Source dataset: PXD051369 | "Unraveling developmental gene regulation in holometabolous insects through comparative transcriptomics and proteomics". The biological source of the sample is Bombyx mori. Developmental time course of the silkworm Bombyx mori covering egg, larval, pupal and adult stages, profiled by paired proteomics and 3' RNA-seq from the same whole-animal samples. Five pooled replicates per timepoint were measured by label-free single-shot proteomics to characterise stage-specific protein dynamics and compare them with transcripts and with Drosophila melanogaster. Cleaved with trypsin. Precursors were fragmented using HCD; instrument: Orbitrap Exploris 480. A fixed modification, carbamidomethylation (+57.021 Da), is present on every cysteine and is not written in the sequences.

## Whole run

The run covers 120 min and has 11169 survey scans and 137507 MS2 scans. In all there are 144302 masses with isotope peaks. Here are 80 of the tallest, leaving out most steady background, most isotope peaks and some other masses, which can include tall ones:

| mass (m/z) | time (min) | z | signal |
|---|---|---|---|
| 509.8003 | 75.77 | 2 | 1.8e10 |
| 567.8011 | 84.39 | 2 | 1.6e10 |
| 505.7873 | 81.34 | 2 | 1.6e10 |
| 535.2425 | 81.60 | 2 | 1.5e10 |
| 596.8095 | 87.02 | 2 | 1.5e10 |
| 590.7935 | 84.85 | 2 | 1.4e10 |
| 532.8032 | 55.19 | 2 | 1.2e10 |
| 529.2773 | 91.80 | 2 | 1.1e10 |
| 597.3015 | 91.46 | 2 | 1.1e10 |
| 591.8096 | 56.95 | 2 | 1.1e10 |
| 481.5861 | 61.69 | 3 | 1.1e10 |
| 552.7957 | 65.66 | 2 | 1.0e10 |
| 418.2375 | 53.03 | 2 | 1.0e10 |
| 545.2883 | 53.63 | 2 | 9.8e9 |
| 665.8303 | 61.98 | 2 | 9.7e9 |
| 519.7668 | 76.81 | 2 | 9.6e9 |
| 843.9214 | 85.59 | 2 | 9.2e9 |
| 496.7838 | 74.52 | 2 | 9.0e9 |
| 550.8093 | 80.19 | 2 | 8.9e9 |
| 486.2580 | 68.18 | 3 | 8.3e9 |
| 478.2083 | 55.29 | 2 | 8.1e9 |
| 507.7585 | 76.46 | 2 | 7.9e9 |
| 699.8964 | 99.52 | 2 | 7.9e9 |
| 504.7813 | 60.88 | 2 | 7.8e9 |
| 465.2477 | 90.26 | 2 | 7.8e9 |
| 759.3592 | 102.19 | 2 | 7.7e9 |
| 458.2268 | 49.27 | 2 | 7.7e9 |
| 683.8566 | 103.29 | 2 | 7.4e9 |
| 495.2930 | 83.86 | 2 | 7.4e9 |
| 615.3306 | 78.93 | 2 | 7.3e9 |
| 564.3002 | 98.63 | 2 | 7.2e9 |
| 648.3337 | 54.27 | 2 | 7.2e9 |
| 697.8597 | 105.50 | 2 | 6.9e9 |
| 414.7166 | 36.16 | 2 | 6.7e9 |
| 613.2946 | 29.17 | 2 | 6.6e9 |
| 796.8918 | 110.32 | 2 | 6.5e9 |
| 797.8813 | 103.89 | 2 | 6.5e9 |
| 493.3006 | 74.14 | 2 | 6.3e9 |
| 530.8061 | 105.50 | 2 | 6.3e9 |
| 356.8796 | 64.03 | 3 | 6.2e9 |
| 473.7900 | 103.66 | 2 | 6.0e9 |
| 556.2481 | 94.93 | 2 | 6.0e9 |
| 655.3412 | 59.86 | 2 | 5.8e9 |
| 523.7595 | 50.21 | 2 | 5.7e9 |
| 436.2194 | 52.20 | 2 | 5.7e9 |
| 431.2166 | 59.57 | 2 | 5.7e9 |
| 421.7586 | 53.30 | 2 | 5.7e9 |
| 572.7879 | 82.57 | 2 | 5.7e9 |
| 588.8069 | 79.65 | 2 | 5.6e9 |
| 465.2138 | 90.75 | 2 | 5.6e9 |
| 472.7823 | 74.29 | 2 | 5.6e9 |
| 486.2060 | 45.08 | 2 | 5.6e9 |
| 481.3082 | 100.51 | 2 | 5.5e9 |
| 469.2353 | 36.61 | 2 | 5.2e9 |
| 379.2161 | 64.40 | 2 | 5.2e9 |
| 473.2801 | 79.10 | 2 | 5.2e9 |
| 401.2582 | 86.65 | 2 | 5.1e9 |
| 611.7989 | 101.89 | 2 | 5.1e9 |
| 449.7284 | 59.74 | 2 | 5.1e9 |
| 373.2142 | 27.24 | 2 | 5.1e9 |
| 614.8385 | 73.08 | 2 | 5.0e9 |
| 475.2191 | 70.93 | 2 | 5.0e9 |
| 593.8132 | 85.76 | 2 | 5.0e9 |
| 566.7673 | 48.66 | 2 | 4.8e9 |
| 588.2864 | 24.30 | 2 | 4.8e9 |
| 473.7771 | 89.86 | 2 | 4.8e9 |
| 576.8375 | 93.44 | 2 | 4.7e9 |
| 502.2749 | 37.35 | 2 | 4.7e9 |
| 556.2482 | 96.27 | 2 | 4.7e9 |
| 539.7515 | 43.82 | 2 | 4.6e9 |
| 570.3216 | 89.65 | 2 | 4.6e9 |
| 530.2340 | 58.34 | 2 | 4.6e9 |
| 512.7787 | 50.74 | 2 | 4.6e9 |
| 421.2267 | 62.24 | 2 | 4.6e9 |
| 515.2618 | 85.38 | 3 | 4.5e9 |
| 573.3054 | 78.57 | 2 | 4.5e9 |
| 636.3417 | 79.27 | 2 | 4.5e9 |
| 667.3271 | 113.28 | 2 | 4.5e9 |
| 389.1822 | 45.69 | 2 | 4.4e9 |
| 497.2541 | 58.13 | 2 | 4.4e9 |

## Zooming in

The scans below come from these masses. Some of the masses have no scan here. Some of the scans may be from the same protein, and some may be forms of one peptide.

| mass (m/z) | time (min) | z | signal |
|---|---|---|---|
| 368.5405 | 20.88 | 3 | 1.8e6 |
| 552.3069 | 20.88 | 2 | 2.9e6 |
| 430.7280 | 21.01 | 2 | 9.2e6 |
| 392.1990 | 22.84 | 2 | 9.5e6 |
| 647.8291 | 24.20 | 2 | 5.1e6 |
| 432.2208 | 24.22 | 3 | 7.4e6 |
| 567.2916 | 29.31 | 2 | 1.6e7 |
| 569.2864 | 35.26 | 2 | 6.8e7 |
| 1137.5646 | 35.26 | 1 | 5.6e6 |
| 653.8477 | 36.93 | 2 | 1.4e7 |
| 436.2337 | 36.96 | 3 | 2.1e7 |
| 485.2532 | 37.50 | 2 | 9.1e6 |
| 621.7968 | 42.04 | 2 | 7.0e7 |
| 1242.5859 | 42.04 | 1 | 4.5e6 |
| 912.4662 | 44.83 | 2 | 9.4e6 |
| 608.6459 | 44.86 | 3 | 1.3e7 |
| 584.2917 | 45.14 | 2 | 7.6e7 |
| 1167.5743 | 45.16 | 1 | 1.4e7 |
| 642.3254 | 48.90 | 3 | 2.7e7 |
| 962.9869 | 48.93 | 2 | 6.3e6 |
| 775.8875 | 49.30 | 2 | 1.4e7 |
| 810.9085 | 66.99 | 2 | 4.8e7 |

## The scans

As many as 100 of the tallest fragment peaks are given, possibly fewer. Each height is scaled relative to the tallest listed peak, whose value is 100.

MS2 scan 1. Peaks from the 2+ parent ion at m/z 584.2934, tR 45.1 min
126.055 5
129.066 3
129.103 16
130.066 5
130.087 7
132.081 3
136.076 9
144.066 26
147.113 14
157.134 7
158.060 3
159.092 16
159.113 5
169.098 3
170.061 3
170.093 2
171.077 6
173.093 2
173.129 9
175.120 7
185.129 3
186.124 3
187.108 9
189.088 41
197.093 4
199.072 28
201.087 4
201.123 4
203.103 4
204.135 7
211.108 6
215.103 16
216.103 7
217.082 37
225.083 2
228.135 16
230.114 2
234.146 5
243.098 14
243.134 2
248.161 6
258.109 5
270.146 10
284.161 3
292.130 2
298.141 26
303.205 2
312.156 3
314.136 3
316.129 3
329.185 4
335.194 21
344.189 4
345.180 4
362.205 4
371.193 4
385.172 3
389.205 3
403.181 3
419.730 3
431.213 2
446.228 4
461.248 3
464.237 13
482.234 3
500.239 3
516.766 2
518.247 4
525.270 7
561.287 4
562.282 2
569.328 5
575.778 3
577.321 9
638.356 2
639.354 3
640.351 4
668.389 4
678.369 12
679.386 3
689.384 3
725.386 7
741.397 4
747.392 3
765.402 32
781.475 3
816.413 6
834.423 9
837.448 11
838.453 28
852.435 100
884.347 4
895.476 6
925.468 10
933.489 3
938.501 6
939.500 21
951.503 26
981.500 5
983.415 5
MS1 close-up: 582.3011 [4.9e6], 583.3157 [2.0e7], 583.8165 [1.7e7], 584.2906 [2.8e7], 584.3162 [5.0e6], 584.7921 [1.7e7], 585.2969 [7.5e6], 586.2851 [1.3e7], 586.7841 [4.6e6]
ID: DTVSSTLESTK
Reliability: 0.99
Assigned peaks: y_1-H2O+ at 129.10 | y_1-NH3+ at 130.09 | y_1+ at 147.11 | int VS-CO at 159.11 | int VS-H2O at 169.10 | int TV-CO at 173.13 | int VS at 187.11 | a_2+ at 189.09 | b_2-H2O+ at 199.07 | int TV at 201.12 | b_2+ at 217.08 | int LE at 243.13 | y_2+ at 248.16 | b_3-H2O+ at 298.14 | y_3+ at 335.19 | b_4-H2O+ at 385.17 | int SSTL at 389.21 | b_4+ at 403.18 | int STLE at 431.21 | y_4-H2O+ at 446.23 | y_4+ at 464.24 | precursor-NH3++ at 575.78 | y_5+ at 577.32 | y_6+ at 678.37 | y_7-H2O+ at 747.39 | y_7+ at 765.40 | y_8-H2O+ at 834.42 | y_8+ at 852.44 | y_9-H2O+ at 933.49 | y_9+ at 951.50

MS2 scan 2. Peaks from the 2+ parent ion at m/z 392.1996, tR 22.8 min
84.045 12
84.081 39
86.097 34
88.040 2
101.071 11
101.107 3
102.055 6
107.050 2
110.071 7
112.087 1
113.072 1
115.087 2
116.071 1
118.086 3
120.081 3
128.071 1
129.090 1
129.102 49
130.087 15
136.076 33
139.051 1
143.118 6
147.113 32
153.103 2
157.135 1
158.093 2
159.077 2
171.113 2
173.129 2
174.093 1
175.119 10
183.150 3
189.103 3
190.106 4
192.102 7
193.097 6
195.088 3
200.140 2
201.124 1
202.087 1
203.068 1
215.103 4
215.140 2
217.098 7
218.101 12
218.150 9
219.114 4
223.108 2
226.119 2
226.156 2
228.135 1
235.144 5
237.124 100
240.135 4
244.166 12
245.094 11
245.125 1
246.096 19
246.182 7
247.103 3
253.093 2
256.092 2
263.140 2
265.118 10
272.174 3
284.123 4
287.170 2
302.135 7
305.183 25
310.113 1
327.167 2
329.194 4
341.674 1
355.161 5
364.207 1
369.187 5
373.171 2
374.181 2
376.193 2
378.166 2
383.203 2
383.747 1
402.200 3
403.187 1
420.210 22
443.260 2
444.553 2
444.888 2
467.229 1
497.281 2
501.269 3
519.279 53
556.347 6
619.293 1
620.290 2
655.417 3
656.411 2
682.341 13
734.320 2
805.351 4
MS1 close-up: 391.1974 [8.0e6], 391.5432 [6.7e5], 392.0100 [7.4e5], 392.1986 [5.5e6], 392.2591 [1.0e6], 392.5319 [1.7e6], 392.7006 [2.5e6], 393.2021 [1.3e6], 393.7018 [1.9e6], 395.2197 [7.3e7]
ID: TYVDSAK
Reliability: 0.99
Assigned peaks: imm(K-NH3) at 84.08 | imm(D) at 88.04 | imm(K) at 101.11 | y_1-H2O+ at 129.10 | y_1-NH3+ at 130.09 | imm(Y) at 136.08 | y_1+ at 147.11 | int SA at 159.08 | y_2-H2O+ at 200.14 | y_2-NH3+ at 201.12 | int DS at 203.07 | int VD at 215.10 | y_2+ at 218.15 | int YV-CO at 235.14 | a_2+ at 237.12 | int YV at 263.14 | b_2+ at 265.12 | int VDS-H2O at 284.12 | y_3-H2O+ at 287.17 | int VDS at 302.14 | y_3+ at 305.18 | y_6++ at 341.67 | int VDSA at 373.17 | int YVD at 378.17 | y_4-H2O+ at 402.20 | y_4-NH3+ at 403.19 | y_4+ at 420.21 | y_5-H2O+ at 501.27 | y_5+ at 519.28 | y_6+ at 682.34

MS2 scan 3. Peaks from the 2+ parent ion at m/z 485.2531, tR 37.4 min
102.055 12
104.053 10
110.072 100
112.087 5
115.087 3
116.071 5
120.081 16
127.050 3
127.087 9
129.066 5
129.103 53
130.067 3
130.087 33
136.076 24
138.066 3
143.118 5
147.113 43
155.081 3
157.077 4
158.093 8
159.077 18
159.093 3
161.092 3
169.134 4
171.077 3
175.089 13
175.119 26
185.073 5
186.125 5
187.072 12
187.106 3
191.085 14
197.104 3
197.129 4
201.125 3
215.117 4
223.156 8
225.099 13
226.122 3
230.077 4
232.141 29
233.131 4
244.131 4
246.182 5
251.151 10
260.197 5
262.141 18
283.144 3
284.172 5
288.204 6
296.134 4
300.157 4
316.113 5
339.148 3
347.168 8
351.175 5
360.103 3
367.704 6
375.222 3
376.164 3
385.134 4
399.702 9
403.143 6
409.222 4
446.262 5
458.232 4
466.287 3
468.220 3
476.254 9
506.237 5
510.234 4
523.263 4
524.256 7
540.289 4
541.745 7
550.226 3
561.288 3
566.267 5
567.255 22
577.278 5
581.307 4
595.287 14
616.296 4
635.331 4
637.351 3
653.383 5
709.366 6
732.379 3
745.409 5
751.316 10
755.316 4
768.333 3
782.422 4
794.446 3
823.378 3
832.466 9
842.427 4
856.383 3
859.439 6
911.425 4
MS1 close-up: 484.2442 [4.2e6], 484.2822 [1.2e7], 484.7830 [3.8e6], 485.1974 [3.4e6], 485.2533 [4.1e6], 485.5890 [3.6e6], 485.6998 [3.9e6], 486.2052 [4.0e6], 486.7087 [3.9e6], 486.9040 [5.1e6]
ID: HSAIDAIDK
Reliability: 0.99
Assigned peaks: imm(H) at 110.07 | y_1-H2O+ at 129.10 | y_1-NH3+ at 130.09 | y_1+ at 147.11 | a_2+ at 197.10 | y_4-NH3++ at 215.12 | b_2+ at 225.10 | y_2-H2O+ at 244.13 | y_2+ at 262.14 | b_3+ at 296.13 | int AID at 300.16 | y_3+ at 375.22 | b_4+ at 409.22 | y_4+ at 446.26 | precursor-H2O++ at 476.25 | b_5-H2O+ at 506.24 | b_5+ at 524.26 | y_5+ at 561.29 | b_6-H2O+ at 577.28 | b_6+ at 595.29 | y_7+ at 745.41

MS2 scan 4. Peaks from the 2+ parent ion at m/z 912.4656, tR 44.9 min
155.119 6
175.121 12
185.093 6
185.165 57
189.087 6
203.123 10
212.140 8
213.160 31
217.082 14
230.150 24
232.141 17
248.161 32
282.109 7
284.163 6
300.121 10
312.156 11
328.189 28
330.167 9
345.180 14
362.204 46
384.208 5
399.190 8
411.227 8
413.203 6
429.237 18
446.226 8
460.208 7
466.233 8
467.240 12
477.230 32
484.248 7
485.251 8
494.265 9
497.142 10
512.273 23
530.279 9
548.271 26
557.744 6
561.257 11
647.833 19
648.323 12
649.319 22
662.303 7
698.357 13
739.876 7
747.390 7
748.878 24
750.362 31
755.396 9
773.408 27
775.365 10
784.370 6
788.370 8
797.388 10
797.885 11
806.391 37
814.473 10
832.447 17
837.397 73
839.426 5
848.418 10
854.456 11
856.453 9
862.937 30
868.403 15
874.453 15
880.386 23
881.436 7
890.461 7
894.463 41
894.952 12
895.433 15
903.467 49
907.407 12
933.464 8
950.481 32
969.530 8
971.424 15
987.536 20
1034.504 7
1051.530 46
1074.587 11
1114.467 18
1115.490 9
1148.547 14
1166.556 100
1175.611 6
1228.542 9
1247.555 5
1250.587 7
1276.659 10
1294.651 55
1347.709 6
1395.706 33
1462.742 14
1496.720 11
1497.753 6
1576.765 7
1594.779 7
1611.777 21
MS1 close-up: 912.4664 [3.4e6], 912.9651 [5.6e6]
ID: VLDTTKDTLSTTADNTK
Reliability: 0.99
Assigned peaks: a_2+ at 185.17 | int ST at 189.09 | b_2+ at 213.16 | int DT at 217.08 | y_2-H2O+ at 230.15 | y_2+ at 248.16 | int LDT-H2O at 312.16 | b_3+ at 328.19 | int LDT at 330.17 | y_3-NH3+ at 345.18 | y_3+ at 362.20 | b_4-H2O+ at 411.23 | b_4+ at 429.24 | int DTTK at 446.23 | y_4-NH3+ at 460.21 | y_4+ at 477.23 | b_9++ at 494.27 | b_5-H2O+ at 512.27 | b_5+ at 530.28 | y_5+ at 548.27 | y_12++ at 647.83 | y_6+ at 649.32 | y_13++ at 698.36 | y_14-H2O++ at 739.88 | y_14++ at 748.88 | y_7+ at 750.36 | b_7-H2O+ at 755.40 | b_7+ at 773.41 | y_15-H2O++ at 797.39 | y_15-NH3++ at 797.89 | y_15++ at 806.39 | y_8+ at 837.40 | b_16++ at 839.43 | b_8-H2O+ at 856.45 | y_16++ at 862.94 | b_8+ at 874.45 | precursor-H2O++ at 903.47 | y_9-NH3+ at 933.46 | y_9+ at 950.48 | b_9-H2O+ at 969.53 | b_9+ at 987.54 | y_10-NH3+ at 1034.50 | y_10+ at 1051.53 | b_10+ at 1074.59 | y_11-H2O+ at 1148.55 | y_11+ at 1166.56 | b_11+ at 1175.61 | b_12+ at 1276.66 | y_12+ at 1294.65 | b_13+ at 1347.71 | y_13+ at 1395.71 | b_14+ at 1462.74 | b_15+ at 1576.77 | y_15+ at 1611.78

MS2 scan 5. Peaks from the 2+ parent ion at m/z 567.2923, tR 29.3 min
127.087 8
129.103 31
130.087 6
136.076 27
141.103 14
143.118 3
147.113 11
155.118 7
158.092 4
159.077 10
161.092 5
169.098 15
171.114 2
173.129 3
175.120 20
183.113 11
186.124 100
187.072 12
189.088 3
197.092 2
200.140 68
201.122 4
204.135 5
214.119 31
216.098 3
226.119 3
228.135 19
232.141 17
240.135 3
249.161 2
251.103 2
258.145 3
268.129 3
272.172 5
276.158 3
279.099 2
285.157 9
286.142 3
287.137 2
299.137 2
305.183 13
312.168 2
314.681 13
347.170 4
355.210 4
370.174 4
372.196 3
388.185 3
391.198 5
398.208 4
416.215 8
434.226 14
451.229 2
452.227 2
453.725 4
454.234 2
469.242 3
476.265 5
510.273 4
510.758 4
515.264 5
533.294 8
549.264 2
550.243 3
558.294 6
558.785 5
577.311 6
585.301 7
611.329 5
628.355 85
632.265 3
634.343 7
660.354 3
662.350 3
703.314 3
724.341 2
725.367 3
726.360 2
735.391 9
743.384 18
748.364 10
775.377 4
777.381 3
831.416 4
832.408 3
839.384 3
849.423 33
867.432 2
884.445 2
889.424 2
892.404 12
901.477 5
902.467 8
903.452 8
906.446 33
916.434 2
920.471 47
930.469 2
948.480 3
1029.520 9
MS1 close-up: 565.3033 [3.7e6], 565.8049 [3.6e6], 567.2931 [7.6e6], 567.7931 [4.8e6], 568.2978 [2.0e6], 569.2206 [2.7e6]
ID: NVANTTVETGK
Reliability: 0.99
Assigned peaks: y_1-H2O+ at 129.10 | y_1-NH3+ at 130.09 | y_1+ at 147.11 | a_2+ at 186.12 | b_2-NH3+ at 197.09 | y_2+ at 204.14 | b_2+ at 214.12 | y_5-H2O++ at 258.15 | b_3-NH3+ at 268.13 | b_3+ at 285.16 | int ANT at 287.14 | y_3+ at 305.18 | int ANTT at 388.19 | y_4-H2O+ at 416.22 | y_4+ at 434.23 | y_9-NH3++ at 452.23 | y_10++ at 510.27 | y_5+ at 533.29 | precursor-H2O++ at 558.29 | precursor-NH3++ at 558.79 | y_6+ at 634.34 | y_7+ at 735.39 | y_8-H2O+ at 831.42 | y_8-NH3+ at 832.41 | y_9-H2O+ at 902.47 | y_9-NH3+ at 903.45 | y_9+ at 920.47
Likely interfering peptide: DAVTYTEHAK [z=2] - b_2+ at 187.07 | b_3+ at 286.14 | y_3+ at 355.21 | y_5+ at 585.30 | y_6+ at 748.36 | y_8+ at 948.48

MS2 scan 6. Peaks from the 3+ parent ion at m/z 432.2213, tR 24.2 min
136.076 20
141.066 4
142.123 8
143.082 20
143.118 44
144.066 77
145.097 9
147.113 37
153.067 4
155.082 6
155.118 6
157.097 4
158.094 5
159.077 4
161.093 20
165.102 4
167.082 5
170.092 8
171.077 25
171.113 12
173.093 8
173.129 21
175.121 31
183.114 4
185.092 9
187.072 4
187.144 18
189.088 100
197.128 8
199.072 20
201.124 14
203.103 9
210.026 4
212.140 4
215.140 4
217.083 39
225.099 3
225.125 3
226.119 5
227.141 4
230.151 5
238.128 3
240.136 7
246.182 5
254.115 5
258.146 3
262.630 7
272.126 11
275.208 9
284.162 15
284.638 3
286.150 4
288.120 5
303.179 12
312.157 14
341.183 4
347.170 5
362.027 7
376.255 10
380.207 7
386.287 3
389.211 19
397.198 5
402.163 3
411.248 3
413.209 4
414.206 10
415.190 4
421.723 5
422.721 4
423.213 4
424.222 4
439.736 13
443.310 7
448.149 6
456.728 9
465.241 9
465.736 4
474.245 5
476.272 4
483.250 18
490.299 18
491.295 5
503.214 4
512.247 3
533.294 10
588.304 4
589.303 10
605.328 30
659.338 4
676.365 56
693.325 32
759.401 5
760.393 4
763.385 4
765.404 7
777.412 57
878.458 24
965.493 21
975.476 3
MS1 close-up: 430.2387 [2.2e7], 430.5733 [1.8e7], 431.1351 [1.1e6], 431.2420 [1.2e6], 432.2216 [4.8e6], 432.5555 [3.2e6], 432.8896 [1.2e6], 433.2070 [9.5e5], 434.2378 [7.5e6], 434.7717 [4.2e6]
ID: DTLSTTADNTKK
Reliability: 0.99
Assigned peaks: int TA-CO at 145.10 | y_1+ at 147.11 | int TA-H2O at 155.08 | int AD-CO at 159.08 | int TA at 173.09 | int LS-CO at 173.13 | int LS-H2O at 183.11 | int TT-H2O at 185.09 | int AD at 187.07 | int TL-CO at 187.14 | a_2+ at 189.09 | int TL-H2O at 197.13 | b_2-H2O+ at 199.07 | int LS at 201.12 | int TT at 203.10 | int TK-H2O at 212.14 | int TL at 215.14 | b_2+ at 217.08 | int TK at 230.15 | y_2+ at 275.21 | int TAD at 288.12 | b_3-H2O+ at 312.16 | y_3+ at 376.26 | y_7-H2O++ at 380.21 | y_7++ at 389.21 | int TADN at 402.16 | y_8++ at 439.74 | y_9-H2O++ at 474.25 | y_9++ at 483.25 | y_4+ at 490.30 | y_5-NH3+ at 588.30 | y_5+ at 605.33 | y_6-NH3+ at 659.34 | y_6+ at 676.37 | y_7-H2O+ at 759.40 | y_7-NH3+ at 760.39 | y_7+ at 777.41 | y_8+ at 878.46 | y_9+ at 965.49

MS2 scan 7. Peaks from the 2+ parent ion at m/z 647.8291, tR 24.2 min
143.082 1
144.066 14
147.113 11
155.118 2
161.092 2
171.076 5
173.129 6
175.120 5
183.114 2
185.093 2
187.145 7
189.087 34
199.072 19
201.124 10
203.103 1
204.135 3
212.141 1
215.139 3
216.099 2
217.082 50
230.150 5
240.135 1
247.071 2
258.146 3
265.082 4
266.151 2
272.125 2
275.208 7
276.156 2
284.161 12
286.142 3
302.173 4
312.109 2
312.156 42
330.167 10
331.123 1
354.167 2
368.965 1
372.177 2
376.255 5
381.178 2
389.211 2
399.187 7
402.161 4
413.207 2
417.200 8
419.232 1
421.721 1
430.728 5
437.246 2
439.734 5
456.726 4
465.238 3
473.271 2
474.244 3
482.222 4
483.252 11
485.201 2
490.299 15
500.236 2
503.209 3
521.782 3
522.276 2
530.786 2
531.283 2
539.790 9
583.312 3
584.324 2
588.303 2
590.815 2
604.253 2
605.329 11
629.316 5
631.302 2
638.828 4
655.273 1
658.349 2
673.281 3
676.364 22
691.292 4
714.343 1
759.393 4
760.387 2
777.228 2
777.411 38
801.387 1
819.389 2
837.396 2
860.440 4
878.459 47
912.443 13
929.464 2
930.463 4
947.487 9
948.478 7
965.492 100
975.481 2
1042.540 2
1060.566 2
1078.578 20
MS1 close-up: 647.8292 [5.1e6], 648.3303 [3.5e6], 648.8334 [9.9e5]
The same neutral mass as scan 6, at another charge and at about the same time. Shared peaks include scan 6's y_5+, y_6+, y_7+, y_7++, y_8+, y_8++, y_9+ and y_9++.
ID: DTLSTTADNTKK
Reliability: 0.99
Assigned peaks: y_1+ at 147.11 | int LS-CO at 173.13 | int LS-H2O at 183.11 | int TT-H2O at 185.09 | int TL-CO at 187.15 | a_2+ at 189.09 | b_2-H2O+ at 199.07 | int LS at 201.12 | int TT at 203.10 | int TK-H2O at 212.14 | int TL at 215.14 | int NT at 216.10 | b_2+ at 217.08 | int TK at 230.15 | y_2+ at 275.21 | a_3+ at 302.17 | b_3-H2O+ at 312.16 | b_3+ at 330.17 | int DNT at 331.12 | y_3+ at 376.26 | y_7++ at 389.21 | b_4-H2O+ at 399.19 | int TADN at 402.16 | b_4+ at 417.20 | y_8-H2O++ at 430.73 | y_8++ at 439.73 | y_4-NH3+ at 473.27 | y_9-H2O++ at 474.24 | y_9++ at 483.25 | y_4+ at 490.30 | b_5-H2O+ at 500.24 | y_10-H2O++ at 530.79 | y_10-NH3++ at 531.28 | y_10++ at 539.79 | y_5-NH3+ at 588.30 | y_5+ at 605.33 | precursor-H2O++ at 638.83 | y_6-H2O+ at 658.35 | y_6+ at 676.36 | y_7-NH3+ at 760.39 | y_7+ at 777.41 | y_8+ at 878.46 | y_9-H2O+ at 947.49 | y_9+ at 965.49 | y_10-H2O+ at 1060.57 | y_10+ at 1078.58

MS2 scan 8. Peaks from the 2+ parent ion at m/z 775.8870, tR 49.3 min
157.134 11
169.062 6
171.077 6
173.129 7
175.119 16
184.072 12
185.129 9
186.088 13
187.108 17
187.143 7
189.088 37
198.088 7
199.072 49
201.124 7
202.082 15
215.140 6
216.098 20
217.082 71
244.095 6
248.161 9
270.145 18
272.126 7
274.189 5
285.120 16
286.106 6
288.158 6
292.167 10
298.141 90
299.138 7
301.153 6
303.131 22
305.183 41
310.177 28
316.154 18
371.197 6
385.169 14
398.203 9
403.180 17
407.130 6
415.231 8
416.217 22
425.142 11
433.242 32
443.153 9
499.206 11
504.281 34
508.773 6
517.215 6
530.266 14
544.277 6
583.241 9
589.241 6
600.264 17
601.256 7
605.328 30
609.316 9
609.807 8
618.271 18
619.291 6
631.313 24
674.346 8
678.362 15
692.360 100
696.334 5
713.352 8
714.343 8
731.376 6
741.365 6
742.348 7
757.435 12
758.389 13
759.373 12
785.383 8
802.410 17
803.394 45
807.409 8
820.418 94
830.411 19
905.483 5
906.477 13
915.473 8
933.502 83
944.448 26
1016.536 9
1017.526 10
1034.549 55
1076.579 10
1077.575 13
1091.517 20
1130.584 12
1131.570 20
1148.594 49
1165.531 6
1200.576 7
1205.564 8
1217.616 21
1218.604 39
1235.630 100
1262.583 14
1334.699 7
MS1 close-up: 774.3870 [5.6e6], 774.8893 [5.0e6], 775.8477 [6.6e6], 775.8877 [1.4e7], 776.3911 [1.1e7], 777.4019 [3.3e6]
ID: DTVSNTLQSTAQGTK
Reliability: 0.99
Assigned peaks: int TV-CO at 173.13 | int QG at 186.09 | int VS at 187.11 | int TL-CO at 187.14 | a_2+ at 189.09 | int NT-H2O at 198.09 | b_2-H2O+ at 199.07 | int TV at 201.12 | int TL at 215.14 | int NT at 216.10 | b_2+ at 217.08 | y_2+ at 248.16 | int SNT-H2O at 285.12 | a_3+ at 288.16 | b_3-H2O+ at 298.14 | int VSN at 301.15 | int SNT at 303.13 | y_3+ at 305.18 | b_3+ at 316.15 | b_4-H2O+ at 385.17 | b_4+ at 403.18 | y_4-H2O+ at 415.23 | y_4-NH3+ at 416.22 | y_4+ at 433.24 | y_5+ at 504.28 | y_10-H2O++ at 508.77 | b_6-H2O+ at 600.26 | y_6+ at 605.33 | y_12-H2O++ at 609.32 | y_12-NH3++ at 609.81 | b_6+ at 618.27 | y_7-H2O+ at 674.35 | y_7+ at 692.36 | b_7-H2O+ at 713.35 | y_8-H2O+ at 802.41 | y_8-NH3+ at 803.39 | y_8+ at 820.42 | y_9+ at 933.50 | y_10-H2O+ at 1016.54 | y_10-NH3+ at 1017.53 | y_10+ at 1034.55 | y_11-H2O+ at 1130.58 | y_11-NH3+ at 1131.57 | y_11+ at 1148.59 | y_12-H2O+ at 1217.62 | y_12-NH3+ at 1218.60 | y_12+ at 1235.63 | y_13+ at 1334.70
Likely interfering peptide: GSGSGNFNAQTGYKY [z=2] - b_3+ at 202.08 | y_2+ at 310.18 | y_4+ at 530.27 | y_5+ at 631.31 | y_6+ at 759.37 | y_7+ at 830.41 | y_8+ at 944.45 | y_9+ at 1091.52 | y_10+ at 1205.56 | y_11+ at 1262.58

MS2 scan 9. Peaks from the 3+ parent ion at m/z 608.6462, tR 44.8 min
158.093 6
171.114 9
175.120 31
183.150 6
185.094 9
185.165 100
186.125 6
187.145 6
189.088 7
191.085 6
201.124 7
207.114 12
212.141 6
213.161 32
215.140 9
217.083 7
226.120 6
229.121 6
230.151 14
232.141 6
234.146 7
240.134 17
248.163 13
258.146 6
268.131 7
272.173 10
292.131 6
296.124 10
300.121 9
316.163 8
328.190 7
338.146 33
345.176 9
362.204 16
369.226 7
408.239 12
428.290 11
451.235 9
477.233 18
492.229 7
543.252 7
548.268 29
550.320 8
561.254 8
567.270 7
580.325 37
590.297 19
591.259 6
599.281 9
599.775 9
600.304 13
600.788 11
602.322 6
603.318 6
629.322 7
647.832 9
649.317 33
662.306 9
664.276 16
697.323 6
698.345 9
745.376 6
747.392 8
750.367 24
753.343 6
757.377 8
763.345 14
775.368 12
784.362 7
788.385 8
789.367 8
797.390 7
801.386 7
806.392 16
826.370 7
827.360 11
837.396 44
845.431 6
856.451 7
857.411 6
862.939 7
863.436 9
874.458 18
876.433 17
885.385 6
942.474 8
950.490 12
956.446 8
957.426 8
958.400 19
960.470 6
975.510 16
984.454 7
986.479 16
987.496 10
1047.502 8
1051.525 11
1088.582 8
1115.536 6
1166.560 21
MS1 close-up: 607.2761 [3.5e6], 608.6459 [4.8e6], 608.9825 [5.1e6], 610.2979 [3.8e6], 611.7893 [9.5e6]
The same neutral mass as scan 4, at another charge and at about the same time. Recurring here: that scan's y_8+, y_9+, y_10+, y_11+, y_12++, y_13++, y_15++ and y_16++.
ID: VLDTTKDTLSTTADNTK
Reliability: 0.99
Assigned peaks: a_2+ at 185.17 | b_2+ at 213.16 | y_2-H2O+ at 230.15 | y_2+ at 248.16 | y_6-H2O++ at 316.16 | b_3+ at 328.19 | y_3-NH3+ at 345.18 | y_3+ at 362.20 | y_4+ at 477.23 | y_5+ at 548.27 | y_12++ at 647.83 | y_6+ at 649.32 | y_13++ at 698.35 | y_7+ at 750.37 | y_15-H2O++ at 797.39 | y_15++ at 806.39 | y_8+ at 837.40 | b_8-H2O+ at 856.45 | b_8-NH3+ at 857.41 | y_16++ at 862.94 | y_16++ isotope at 863.44 | b_8+ at 874.46 | y_9+ at 950.49 | y_10+ at 1051.53 | y_11+ at 1166.56
Likely interfering peptide: KLVIVGDGACGK [z=2] - y_5+ at 492.23 | y_7+ at 664.28 | y_8+ at 763.35 | y_9+ at 876.43 | y_11+ at 1088.58

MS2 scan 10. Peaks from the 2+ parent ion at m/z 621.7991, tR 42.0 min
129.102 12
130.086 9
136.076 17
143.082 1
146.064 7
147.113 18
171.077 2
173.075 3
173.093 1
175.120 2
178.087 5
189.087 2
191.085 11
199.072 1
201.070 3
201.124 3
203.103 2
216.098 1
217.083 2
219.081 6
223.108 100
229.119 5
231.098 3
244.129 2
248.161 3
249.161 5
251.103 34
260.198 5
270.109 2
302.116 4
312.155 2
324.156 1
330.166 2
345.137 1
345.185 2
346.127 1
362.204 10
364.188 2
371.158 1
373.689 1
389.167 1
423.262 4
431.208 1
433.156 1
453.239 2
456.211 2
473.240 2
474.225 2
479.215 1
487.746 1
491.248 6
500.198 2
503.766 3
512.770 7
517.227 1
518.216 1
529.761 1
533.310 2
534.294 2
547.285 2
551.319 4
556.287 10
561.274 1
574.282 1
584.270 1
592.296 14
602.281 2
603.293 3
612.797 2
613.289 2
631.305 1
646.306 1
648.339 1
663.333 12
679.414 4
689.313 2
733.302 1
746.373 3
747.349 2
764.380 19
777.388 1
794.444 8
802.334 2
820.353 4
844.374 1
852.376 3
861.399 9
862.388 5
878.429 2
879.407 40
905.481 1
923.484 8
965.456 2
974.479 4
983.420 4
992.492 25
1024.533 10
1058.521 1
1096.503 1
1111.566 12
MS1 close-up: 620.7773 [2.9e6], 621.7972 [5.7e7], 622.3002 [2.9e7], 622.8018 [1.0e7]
ID: SYIDTATENTK
Reliability: 0.99
Assigned peaks: y_1-H2O+ at 129.10 | y_1-NH3+ at 130.09 | imm(Y) at 136.08 | y_1+ at 147.11 | int TA at 173.09 | int DT-CO at 189.09 | int DT-H2O at 199.07 | int ID-CO at 201.12 | int TE-CO at 203.10 | int NT at 216.10 | int DT at 217.08 | a_2+ at 223.11 | int ID at 229.12 | int TE at 231.10 | y_2+ at 248.16 | b_2+ at 251.10 | int IDT-H2O at 312.16 | int IDT at 330.17 | y_3+ at 362.20 | b_3+ at 364.19 | y_7-H2O++ at 373.69 | int DTAT at 389.17 | y_4-H2O+ at 473.24 | y_4-NH3+ at 474.23 | b_4+ at 479.22 | y_9-H2O++ at 487.75 | y_4+ at 491.25 | y_5-H2O+ at 574.28 | y_5+ at 592.30 | precursor-H2O++ at 612.80 | precursor-NH3++ at 613.29 | y_6-NH3+ at 646.31 | y_6+ at 663.33 | y_7-H2O+ at 746.37 | y_7-NH3+ at 747.35 | y_7+ at 764.38 | y_8-H2O+ at 861.40 | y_8-NH3+ at 862.39 | y_8+ at 879.41 | y_9-H2O+ at 974.48 | y_9+ at 992.49

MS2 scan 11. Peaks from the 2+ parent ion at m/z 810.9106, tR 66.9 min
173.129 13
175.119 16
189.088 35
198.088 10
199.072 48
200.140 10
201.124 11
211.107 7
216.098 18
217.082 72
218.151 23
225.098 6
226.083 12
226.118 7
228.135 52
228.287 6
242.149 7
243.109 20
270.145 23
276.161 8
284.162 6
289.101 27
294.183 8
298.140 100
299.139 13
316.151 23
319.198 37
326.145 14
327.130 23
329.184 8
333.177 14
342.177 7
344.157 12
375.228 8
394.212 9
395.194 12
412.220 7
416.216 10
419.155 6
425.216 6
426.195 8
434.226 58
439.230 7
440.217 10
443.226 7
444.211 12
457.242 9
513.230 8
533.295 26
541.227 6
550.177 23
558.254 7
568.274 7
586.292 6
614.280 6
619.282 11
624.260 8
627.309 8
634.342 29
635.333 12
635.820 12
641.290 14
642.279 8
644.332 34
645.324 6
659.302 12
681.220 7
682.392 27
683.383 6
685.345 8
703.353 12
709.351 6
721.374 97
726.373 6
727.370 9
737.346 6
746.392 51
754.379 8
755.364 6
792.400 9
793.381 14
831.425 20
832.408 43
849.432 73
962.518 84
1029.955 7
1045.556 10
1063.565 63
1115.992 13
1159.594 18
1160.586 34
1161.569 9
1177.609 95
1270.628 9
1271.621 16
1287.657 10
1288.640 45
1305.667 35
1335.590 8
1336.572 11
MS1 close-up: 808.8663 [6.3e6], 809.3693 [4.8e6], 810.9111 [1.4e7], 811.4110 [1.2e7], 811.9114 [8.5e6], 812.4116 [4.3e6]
ID: DTVQNTLQSTVDTAK
Reliability: 0.99
Assigned peaks: a_2+ at 189.09 | int NT-H2O at 198.09 | b_2-H2O+ at 199.07 | y_2-H2O+ at 200.14 | y_2-NH3+ at 201.12 | int NT at 216.10 | b_2+ at 217.08 | y_2+ at 218.15 | int VQ at 228.14 | int LQ at 242.15 | int QN at 243.11 | b_3-H2O+ at 298.14 | b_3+ at 316.15 | y_3+ at 319.20 | int QNT-H2O at 326.15 | int TVQ at 329.18 | int VQN at 342.18 | int QNT at 344.16 | y_4-H2O+ at 416.22 | y_8++ at 425.22 | b_4-H2O+ at 426.20 | y_4+ at 434.23 | int TVQN at 443.23 | b_4+ at 444.21 | int QNTL at 457.24 | y_5+ at 533.30 | b_5-NH3+ at 541.23 | b_5+ at 558.25 | y_6+ at 634.34 | b_6-H2O+ at 641.29 | b_6-NH3+ at 642.28 | y_12-H2O++ at 644.33 | b_6+ at 659.30 | y_7+ at 721.37 | b_7-H2O+ at 754.38 | b_7-NH3+ at 755.36 | y_8-H2O+ at 831.43 | y_8-NH3+ at 832.41 | y_8+ at 849.43 | y_9+ at 962.52 | y_10-H2O+ at 1045.56 | y_10+ at 1063.57 | y_11-H2O+ at 1159.59 | y_11-NH3+ at 1160.59 | y_11+ at 1177.61 | y_12-H2O+ at 1287.66 | y_12-NH3+ at 1288.64 | y_12+ at 1305.67

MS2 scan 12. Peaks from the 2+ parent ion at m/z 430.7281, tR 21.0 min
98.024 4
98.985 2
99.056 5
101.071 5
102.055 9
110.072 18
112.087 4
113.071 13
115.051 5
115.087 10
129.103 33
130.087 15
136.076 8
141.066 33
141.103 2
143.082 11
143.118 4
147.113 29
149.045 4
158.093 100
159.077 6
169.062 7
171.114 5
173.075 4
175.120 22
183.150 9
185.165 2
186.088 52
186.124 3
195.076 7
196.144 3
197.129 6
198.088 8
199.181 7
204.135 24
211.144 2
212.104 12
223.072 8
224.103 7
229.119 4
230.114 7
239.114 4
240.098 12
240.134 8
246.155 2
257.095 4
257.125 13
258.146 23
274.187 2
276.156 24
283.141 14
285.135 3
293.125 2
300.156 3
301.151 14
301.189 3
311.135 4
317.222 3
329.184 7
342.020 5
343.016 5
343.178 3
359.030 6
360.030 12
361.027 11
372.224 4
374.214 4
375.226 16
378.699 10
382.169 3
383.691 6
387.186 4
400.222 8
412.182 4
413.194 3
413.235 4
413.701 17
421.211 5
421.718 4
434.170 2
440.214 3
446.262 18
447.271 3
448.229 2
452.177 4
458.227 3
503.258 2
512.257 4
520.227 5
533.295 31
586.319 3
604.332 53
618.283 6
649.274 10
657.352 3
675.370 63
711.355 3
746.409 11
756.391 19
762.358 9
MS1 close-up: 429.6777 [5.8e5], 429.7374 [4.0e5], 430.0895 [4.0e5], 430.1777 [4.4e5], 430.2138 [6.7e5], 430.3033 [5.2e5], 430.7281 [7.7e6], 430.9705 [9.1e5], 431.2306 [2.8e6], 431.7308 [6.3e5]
ID: NAAASAVEK
Reliability: 0.99
Assigned peaks: imm(E) at 102.06 | int AA-CO at 115.09 | y_1-H2O+ at 129.10 | y_1-NH3+ at 130.09 | int AS-H2O at 141.07 | int AA at 143.08 | int AV-CO at 143.12 | y_1+ at 147.11 | a_2+ at 158.09 | int AS at 159.08 | b_2-NH3+ at 169.06 | int AV at 171.11 | b_2+ at 186.09 | int AAS-H2O at 212.10 | int VE at 229.12 | int AAS at 230.11 | b_3-H2O+ at 239.11 | b_3-NH3+ at 240.10 | b_3+ at 257.13 | y_2-H2O+ at 258.15 | y_2+ at 276.16 | int AVE at 300.16 | int AAAS at 301.15 | b_4-NH3+ at 311.14 | y_7-H2O++ at 329.18 | y_3+ at 375.23 | int SAVE at 387.19 | y_4+ at 446.26 | y_5+ at 533.30 | y_6-H2O+ at 586.32 | y_6+ at 604.33 | y_7-H2O+ at 657.35 | y_7+ at 675.37 | y_8+ at 746.41

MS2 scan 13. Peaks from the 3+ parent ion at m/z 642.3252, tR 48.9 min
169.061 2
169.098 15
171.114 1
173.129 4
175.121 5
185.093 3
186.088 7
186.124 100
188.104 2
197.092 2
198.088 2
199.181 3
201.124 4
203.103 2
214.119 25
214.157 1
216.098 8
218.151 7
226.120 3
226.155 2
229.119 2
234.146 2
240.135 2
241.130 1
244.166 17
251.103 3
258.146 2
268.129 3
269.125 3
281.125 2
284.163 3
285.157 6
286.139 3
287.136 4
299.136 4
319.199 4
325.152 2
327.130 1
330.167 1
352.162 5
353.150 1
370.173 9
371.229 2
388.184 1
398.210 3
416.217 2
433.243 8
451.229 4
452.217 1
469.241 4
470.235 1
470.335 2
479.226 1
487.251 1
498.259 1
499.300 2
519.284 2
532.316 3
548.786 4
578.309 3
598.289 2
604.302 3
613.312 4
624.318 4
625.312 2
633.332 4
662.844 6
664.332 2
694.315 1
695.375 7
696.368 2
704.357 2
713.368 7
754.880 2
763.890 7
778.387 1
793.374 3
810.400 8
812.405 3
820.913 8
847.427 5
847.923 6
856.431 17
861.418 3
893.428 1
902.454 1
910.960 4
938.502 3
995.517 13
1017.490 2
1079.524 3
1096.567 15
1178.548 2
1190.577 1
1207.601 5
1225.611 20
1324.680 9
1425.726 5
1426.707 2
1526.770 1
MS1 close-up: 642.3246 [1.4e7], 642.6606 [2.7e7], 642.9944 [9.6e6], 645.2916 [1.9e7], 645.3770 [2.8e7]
Against scan 5, the neutral mass is about 791.38 Da heavier. Shared peaks include that scan's b_2+ and b_3+. Moved by the same mass: scan 5's y_1+ to 938.50 (y_8+ here), y_2+ to 995.52 (y_9+ here), y_3+ to 1096.57 (y_10+ here), y_4+ to 1225.61 (y_11+ here), y_5+ to 1324.68 (y_12+ here).
ID: NVANTTVETGKDYVNTAK
Reliability: 0.99
Assigned peaks: int VA at 171.11 | int TT-H2O at 185.09 | int AN at 186.09 | a_2+ at 186.12 | int NT-CO at 188.10 | b_2-NH3+ at 197.09 | int NT-H2O at 198.09 | y_2-NH3+ at 201.12 | int TT at 203.10 | b_2+ at 214.12 | int NT at 216.10 | y_2+ at 218.15 | int VE at 229.12 | y_5-NH3++ at 258.15 | b_3-NH3+ at 268.13 | int ANT-H2O at 269.13 | b_3+ at 285.16 | int ANT at 287.14 | y_3+ at 319.20 | int TVE at 330.17 | int ANTT at 388.18 | y_4-NH3+ at 416.22 | y_4+ at 433.24 | y_9++ at 498.26 | y_5+ at 532.32 | y_10++ at 548.79 | y_11-H2O++ at 604.30 | y_11++ at 613.31 | y_12++ at 662.84 | y_6+ at 695.38 | y_13-H2O++ at 704.36 | y_13++ at 713.37 | y_14-H2O++ at 754.88 | y_14++ at 763.89 | y_7-NH3+ at 793.37 | y_7+ at 810.40 | y_15-NH3++ at 812.41 | y_15++ at 820.91 | y_16-H2O++ at 847.43 | y_16-NH3++ at 847.92 | y_16++ at 856.43 | y_8+ at 938.50 | y_9+ at 995.52 | y_10+ at 1096.57 | y_11-H2O+ at 1207.60 | y_11+ at 1225.61 | y_12+ at 1324.68 | y_13+ at 1425.73 | y_14+ at 1526.77

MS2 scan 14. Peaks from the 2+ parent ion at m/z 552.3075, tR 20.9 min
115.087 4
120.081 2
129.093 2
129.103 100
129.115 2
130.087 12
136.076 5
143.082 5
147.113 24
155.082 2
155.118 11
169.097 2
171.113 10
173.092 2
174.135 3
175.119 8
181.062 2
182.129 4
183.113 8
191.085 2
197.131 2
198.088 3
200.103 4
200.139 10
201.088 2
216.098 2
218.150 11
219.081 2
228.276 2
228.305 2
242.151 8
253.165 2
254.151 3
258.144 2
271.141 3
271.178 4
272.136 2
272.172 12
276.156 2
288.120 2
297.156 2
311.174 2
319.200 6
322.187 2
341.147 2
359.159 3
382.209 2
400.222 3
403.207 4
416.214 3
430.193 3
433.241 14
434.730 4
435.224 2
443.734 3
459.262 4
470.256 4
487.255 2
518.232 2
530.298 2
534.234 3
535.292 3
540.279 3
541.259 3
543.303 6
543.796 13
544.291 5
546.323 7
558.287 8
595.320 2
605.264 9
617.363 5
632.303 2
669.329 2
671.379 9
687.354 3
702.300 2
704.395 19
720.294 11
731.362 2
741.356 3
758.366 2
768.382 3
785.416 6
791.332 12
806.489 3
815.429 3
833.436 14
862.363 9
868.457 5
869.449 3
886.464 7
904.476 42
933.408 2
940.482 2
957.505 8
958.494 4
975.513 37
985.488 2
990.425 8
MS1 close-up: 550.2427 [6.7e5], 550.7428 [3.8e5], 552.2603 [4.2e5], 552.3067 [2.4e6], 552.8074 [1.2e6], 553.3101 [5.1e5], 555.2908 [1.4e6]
ID: KAAESAINTAK
Reliability: 0.99
Assigned peaks: int AA-CO at 115.09 | y_1-H2O+ at 129.10 | y_1-NH3+ at 130.09 | int AA at 143.08 | y_1+ at 147.11 | int TA-H2O at 155.08 | int TA at 173.09 | b_2-H2O+ at 182.13 | b_2-NH3+ at 183.11 | int NT-H2O at 198.09 | b_2+ at 200.14 | int AE at 201.09 | int NT at 216.10 | y_2+ at 218.15 | b_3-H2O+ at 253.17 | b_3-NH3+ at 254.15 | b_3+ at 271.18 | int AES at 288.12 | y_3+ at 319.20 | int AAES at 359.16 | b_4-H2O+ at 382.21 | b_4+ at 400.22 | y_4-NH3+ at 416.21 | y_4+ at 433.24 | b_9-H2O++ at 434.73 | b_9-NH3++ at 435.22 | b_9++ at 443.73 | b_10-H2O++ at 470.26 | b_5+ at 487.26 | a_6+ at 530.30 | b_6-H2O+ at 540.28 | b_6-NH3+ at 541.26 | precursor-H2O++ at 543.30 | precursor-NH3++ at 543.80 | y_5+ at 546.32 | b_6+ at 558.29 | y_6+ at 617.36 | b_7+ at 671.38 | y_7+ at 704.40 | b_8-NH3+ at 768.38 | b_8+ at 785.42 | y_8-H2O+ at 815.43 | y_8+ at 833.44 | b_9-H2O+ at 868.46 | b_9-NH3+ at 869.45 | b_9+ at 886.46 | y_9+ at 904.48 | b_10-NH3+ at 940.48 | b_10+ at 957.51 | y_10-NH3+ at 958.49 | y_10+ at 975.51

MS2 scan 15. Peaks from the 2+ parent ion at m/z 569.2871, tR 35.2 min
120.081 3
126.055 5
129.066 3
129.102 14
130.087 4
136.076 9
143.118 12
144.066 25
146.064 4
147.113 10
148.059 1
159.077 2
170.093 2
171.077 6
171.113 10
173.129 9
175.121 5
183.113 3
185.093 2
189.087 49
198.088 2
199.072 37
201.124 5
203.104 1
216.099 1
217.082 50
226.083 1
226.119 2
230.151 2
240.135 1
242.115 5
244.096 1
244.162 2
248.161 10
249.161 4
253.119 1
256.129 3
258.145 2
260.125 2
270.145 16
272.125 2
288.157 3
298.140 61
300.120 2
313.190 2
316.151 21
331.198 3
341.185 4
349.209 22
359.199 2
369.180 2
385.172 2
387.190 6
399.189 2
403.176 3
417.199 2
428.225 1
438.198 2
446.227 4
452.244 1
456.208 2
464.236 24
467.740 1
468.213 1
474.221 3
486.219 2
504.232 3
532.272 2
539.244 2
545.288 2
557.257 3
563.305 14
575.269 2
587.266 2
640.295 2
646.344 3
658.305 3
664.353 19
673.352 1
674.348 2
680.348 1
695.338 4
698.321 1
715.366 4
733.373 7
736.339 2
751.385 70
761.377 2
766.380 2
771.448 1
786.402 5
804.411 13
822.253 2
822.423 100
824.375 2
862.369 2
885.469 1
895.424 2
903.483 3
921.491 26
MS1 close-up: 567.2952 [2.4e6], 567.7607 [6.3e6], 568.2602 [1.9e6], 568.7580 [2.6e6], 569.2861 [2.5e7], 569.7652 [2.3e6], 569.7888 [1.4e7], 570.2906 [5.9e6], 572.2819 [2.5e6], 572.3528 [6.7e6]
ID: DTVASTVDTTK
Reliability: 0.99
Assigned peaks: y_1-H2O+ at 129.10 | y_1-NH3+ at 130.09 | int VA-CO at 143.12 | y_1+ at 147.11 | int AS at 159.08 | int VA at 171.11 | int TV-CO at 173.13 | int TV-H2O at 183.11 | int TT-H2O at 185.09 | a_2+ at 189.09 | b_2-H2O+ at 199.07 | int TV at 201.12 | int TT at 203.10 | b_2+ at 217.08 | y_2-H2O+ at 230.15 | int VAS-H2O at 240.14 | int AST-H2O at 242.12 | y_2+ at 248.16 | int VAS at 258.15 | int AST at 260.13 | a_3+ at 288.16 | b_3-H2O+ at 298.14 | b_3+ at 316.15 | y_3-H2O+ at 331.20 | y_3+ at 349.21 | b_4-H2O+ at 369.18 | b_4+ at 387.19 | int TVDT at 417.20 | y_4-H2O+ at 446.23 | y_9-H2O++ at 452.24 | b_5-H2O+ at 456.21 | y_4+ at 464.24 | b_5+ at 474.22 | b_6-H2O+ at 557.26 | y_5+ at 563.31 | b_6+ at 575.27 | y_6-H2O+ at 646.34 | y_6+ at 664.35 | y_7-H2O+ at 733.37 | y_7+ at 751.39 | y_8-H2O+ at 804.41 | y_8+ at 822.42 | y_9-H2O+ at 903.48 | y_9+ at 921.49

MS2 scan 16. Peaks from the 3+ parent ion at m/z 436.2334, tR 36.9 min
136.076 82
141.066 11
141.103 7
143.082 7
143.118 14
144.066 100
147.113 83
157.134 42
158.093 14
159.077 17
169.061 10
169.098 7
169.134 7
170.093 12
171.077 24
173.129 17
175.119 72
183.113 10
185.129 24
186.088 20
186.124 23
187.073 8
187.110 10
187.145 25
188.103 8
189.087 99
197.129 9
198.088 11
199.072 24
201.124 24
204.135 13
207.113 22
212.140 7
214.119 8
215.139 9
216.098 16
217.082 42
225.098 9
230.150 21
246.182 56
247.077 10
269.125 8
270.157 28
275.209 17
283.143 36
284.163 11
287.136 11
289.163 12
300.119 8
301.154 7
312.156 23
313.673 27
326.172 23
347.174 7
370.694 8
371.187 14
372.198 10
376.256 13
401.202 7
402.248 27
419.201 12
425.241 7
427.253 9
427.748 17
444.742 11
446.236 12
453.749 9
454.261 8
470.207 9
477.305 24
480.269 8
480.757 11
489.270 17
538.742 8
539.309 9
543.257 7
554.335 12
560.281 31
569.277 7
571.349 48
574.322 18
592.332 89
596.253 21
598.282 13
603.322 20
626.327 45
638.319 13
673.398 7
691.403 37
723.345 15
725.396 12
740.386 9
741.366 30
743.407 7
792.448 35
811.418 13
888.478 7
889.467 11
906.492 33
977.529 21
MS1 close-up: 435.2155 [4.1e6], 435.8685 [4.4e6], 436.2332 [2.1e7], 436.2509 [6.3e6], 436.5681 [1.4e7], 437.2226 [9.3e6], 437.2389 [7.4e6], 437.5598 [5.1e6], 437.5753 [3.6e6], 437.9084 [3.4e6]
ID: DTLANTVDTTKK
Reliability: 0.99
Assigned peaks: y_1+ at 147.11 | a_2+ at 189.09 | b_2-H2O+ at 199.07 | b_2+ at 217.08 | y_4-H2O++ at 230.15 | int ANT-H2O at 269.13 | y_2+ at 275.21 | int ANT at 287.14 | b_3-H2O+ at 312.16 | y_3+ at 376.26 | b_4+ at 401.20 | y_8-H2O++ at 444.74 | y_8++ at 453.75 | y_4+ at 477.31 | y_9-NH3++ at 480.76 | y_9++ at 489.27 | y_5-H2O+ at 574.32 | y_5+ at 592.33 | b_6-H2O+ at 598.28 | y_6+ at 691.40 | y_7+ at 792.45 | y_8-H2O+ at 888.48 | y_8-NH3+ at 889.47 | y_8+ at 906.49 | y_9+ at 977.53
Likely interfering peptide: DAVNVAHNSINR [z=3] - y_1+ at 175.12 | b_2+ at 187.07 | y_2+ at 289.16 | y_3+ at 402.25 | y_5+ at 603.32 | y_6+ at 740.39 | y_7+ at 811.42

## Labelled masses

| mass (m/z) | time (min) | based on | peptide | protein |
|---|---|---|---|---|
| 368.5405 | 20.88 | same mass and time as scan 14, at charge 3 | KAAESAINTAK | Perilipin-4-like (A0A8R2ANH2) |
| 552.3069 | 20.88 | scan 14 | KAAESAINTAK | Perilipin-4-like (A0A8R2ANH2) |
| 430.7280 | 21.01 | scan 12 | NAAASAVEK | Perilipin-4-like (A0A8R2ANH2) |
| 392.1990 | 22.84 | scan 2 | TYVDSAK | Perilipin-4-like (A0A8R2ANH2) |
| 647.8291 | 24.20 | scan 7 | DTLSTTADNTKK | Perilipin-4-like (A0A8R2ANH2) |
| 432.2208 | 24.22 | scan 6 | DTLSTTADNTKK | Perilipin-4-like (A0A8R2ANH2) |
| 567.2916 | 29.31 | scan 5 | NVANTTVETGK | Perilipin-4-like (A0A8R2ANH2) |
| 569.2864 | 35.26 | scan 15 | DTVASTVDTTK | Perilipin-4-like (A0A8R2ANH2) |
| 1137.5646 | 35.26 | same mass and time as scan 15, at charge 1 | DTVASTVDTTK | Perilipin-4-like (A0A8R2ANH2) |
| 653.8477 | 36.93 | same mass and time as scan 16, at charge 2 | DTLANTVDTTKK | Perilipin-4-like (A0A8R2ANH2) |
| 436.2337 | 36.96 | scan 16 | DTLANTVDTTKK | Perilipin-4-like (A0A8R2ANH2) |
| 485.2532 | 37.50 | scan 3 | HSAIDAIDK | Perilipin-4-like (A0A8R2ANH2) |
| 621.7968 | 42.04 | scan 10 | SYIDTATENTK | Perilipin-4-like (A0A8R2ANH2) |
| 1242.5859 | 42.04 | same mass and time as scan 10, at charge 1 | SYIDTATENTK | Perilipin-4-like (A0A8R2ANH2) |
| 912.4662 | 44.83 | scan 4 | VLDTTKDTLSTTADNTK | Perilipin-4-like (A0A8R2ANH2) |
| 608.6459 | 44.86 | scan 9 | VLDTTKDTLSTTADNTK | Perilipin-4-like (A0A8R2ANH2) |
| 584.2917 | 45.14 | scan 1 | DTVSSTLESTK | Perilipin-4-like (A0A8R2ANH2) |
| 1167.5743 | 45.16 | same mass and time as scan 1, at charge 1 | DTVSSTLESTK | Perilipin-4-like (A0A8R2ANH2) |
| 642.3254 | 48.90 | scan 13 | NVANTTVETGKDYVNTAK | Perilipin-4-like (A0A8R2ANH2) |
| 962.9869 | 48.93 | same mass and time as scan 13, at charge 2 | NVANTTVETGKDYVNTAK | Perilipin-4-like (A0A8R2ANH2) |
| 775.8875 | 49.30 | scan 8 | DTVSNTLQSTAQGTK | Perilipin-4-like (A0A8R2ANH2) |
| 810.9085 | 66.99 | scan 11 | DTVQNTLQSTVDTAK | Perilipin-4-like (A0A8R2ANH2) |

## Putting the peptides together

- Scans 1, 2, 3, 4, 5, 6, 7, 8, 9, 10, 11, 12, 13, 14, 15 and 16: 14 peptides of Perilipin-4-like (A0A8R2ANH2). These scans cover residues 72-80, 106-144, 156-166, 185-199, 211-229 and 247-299 of its 857 residues.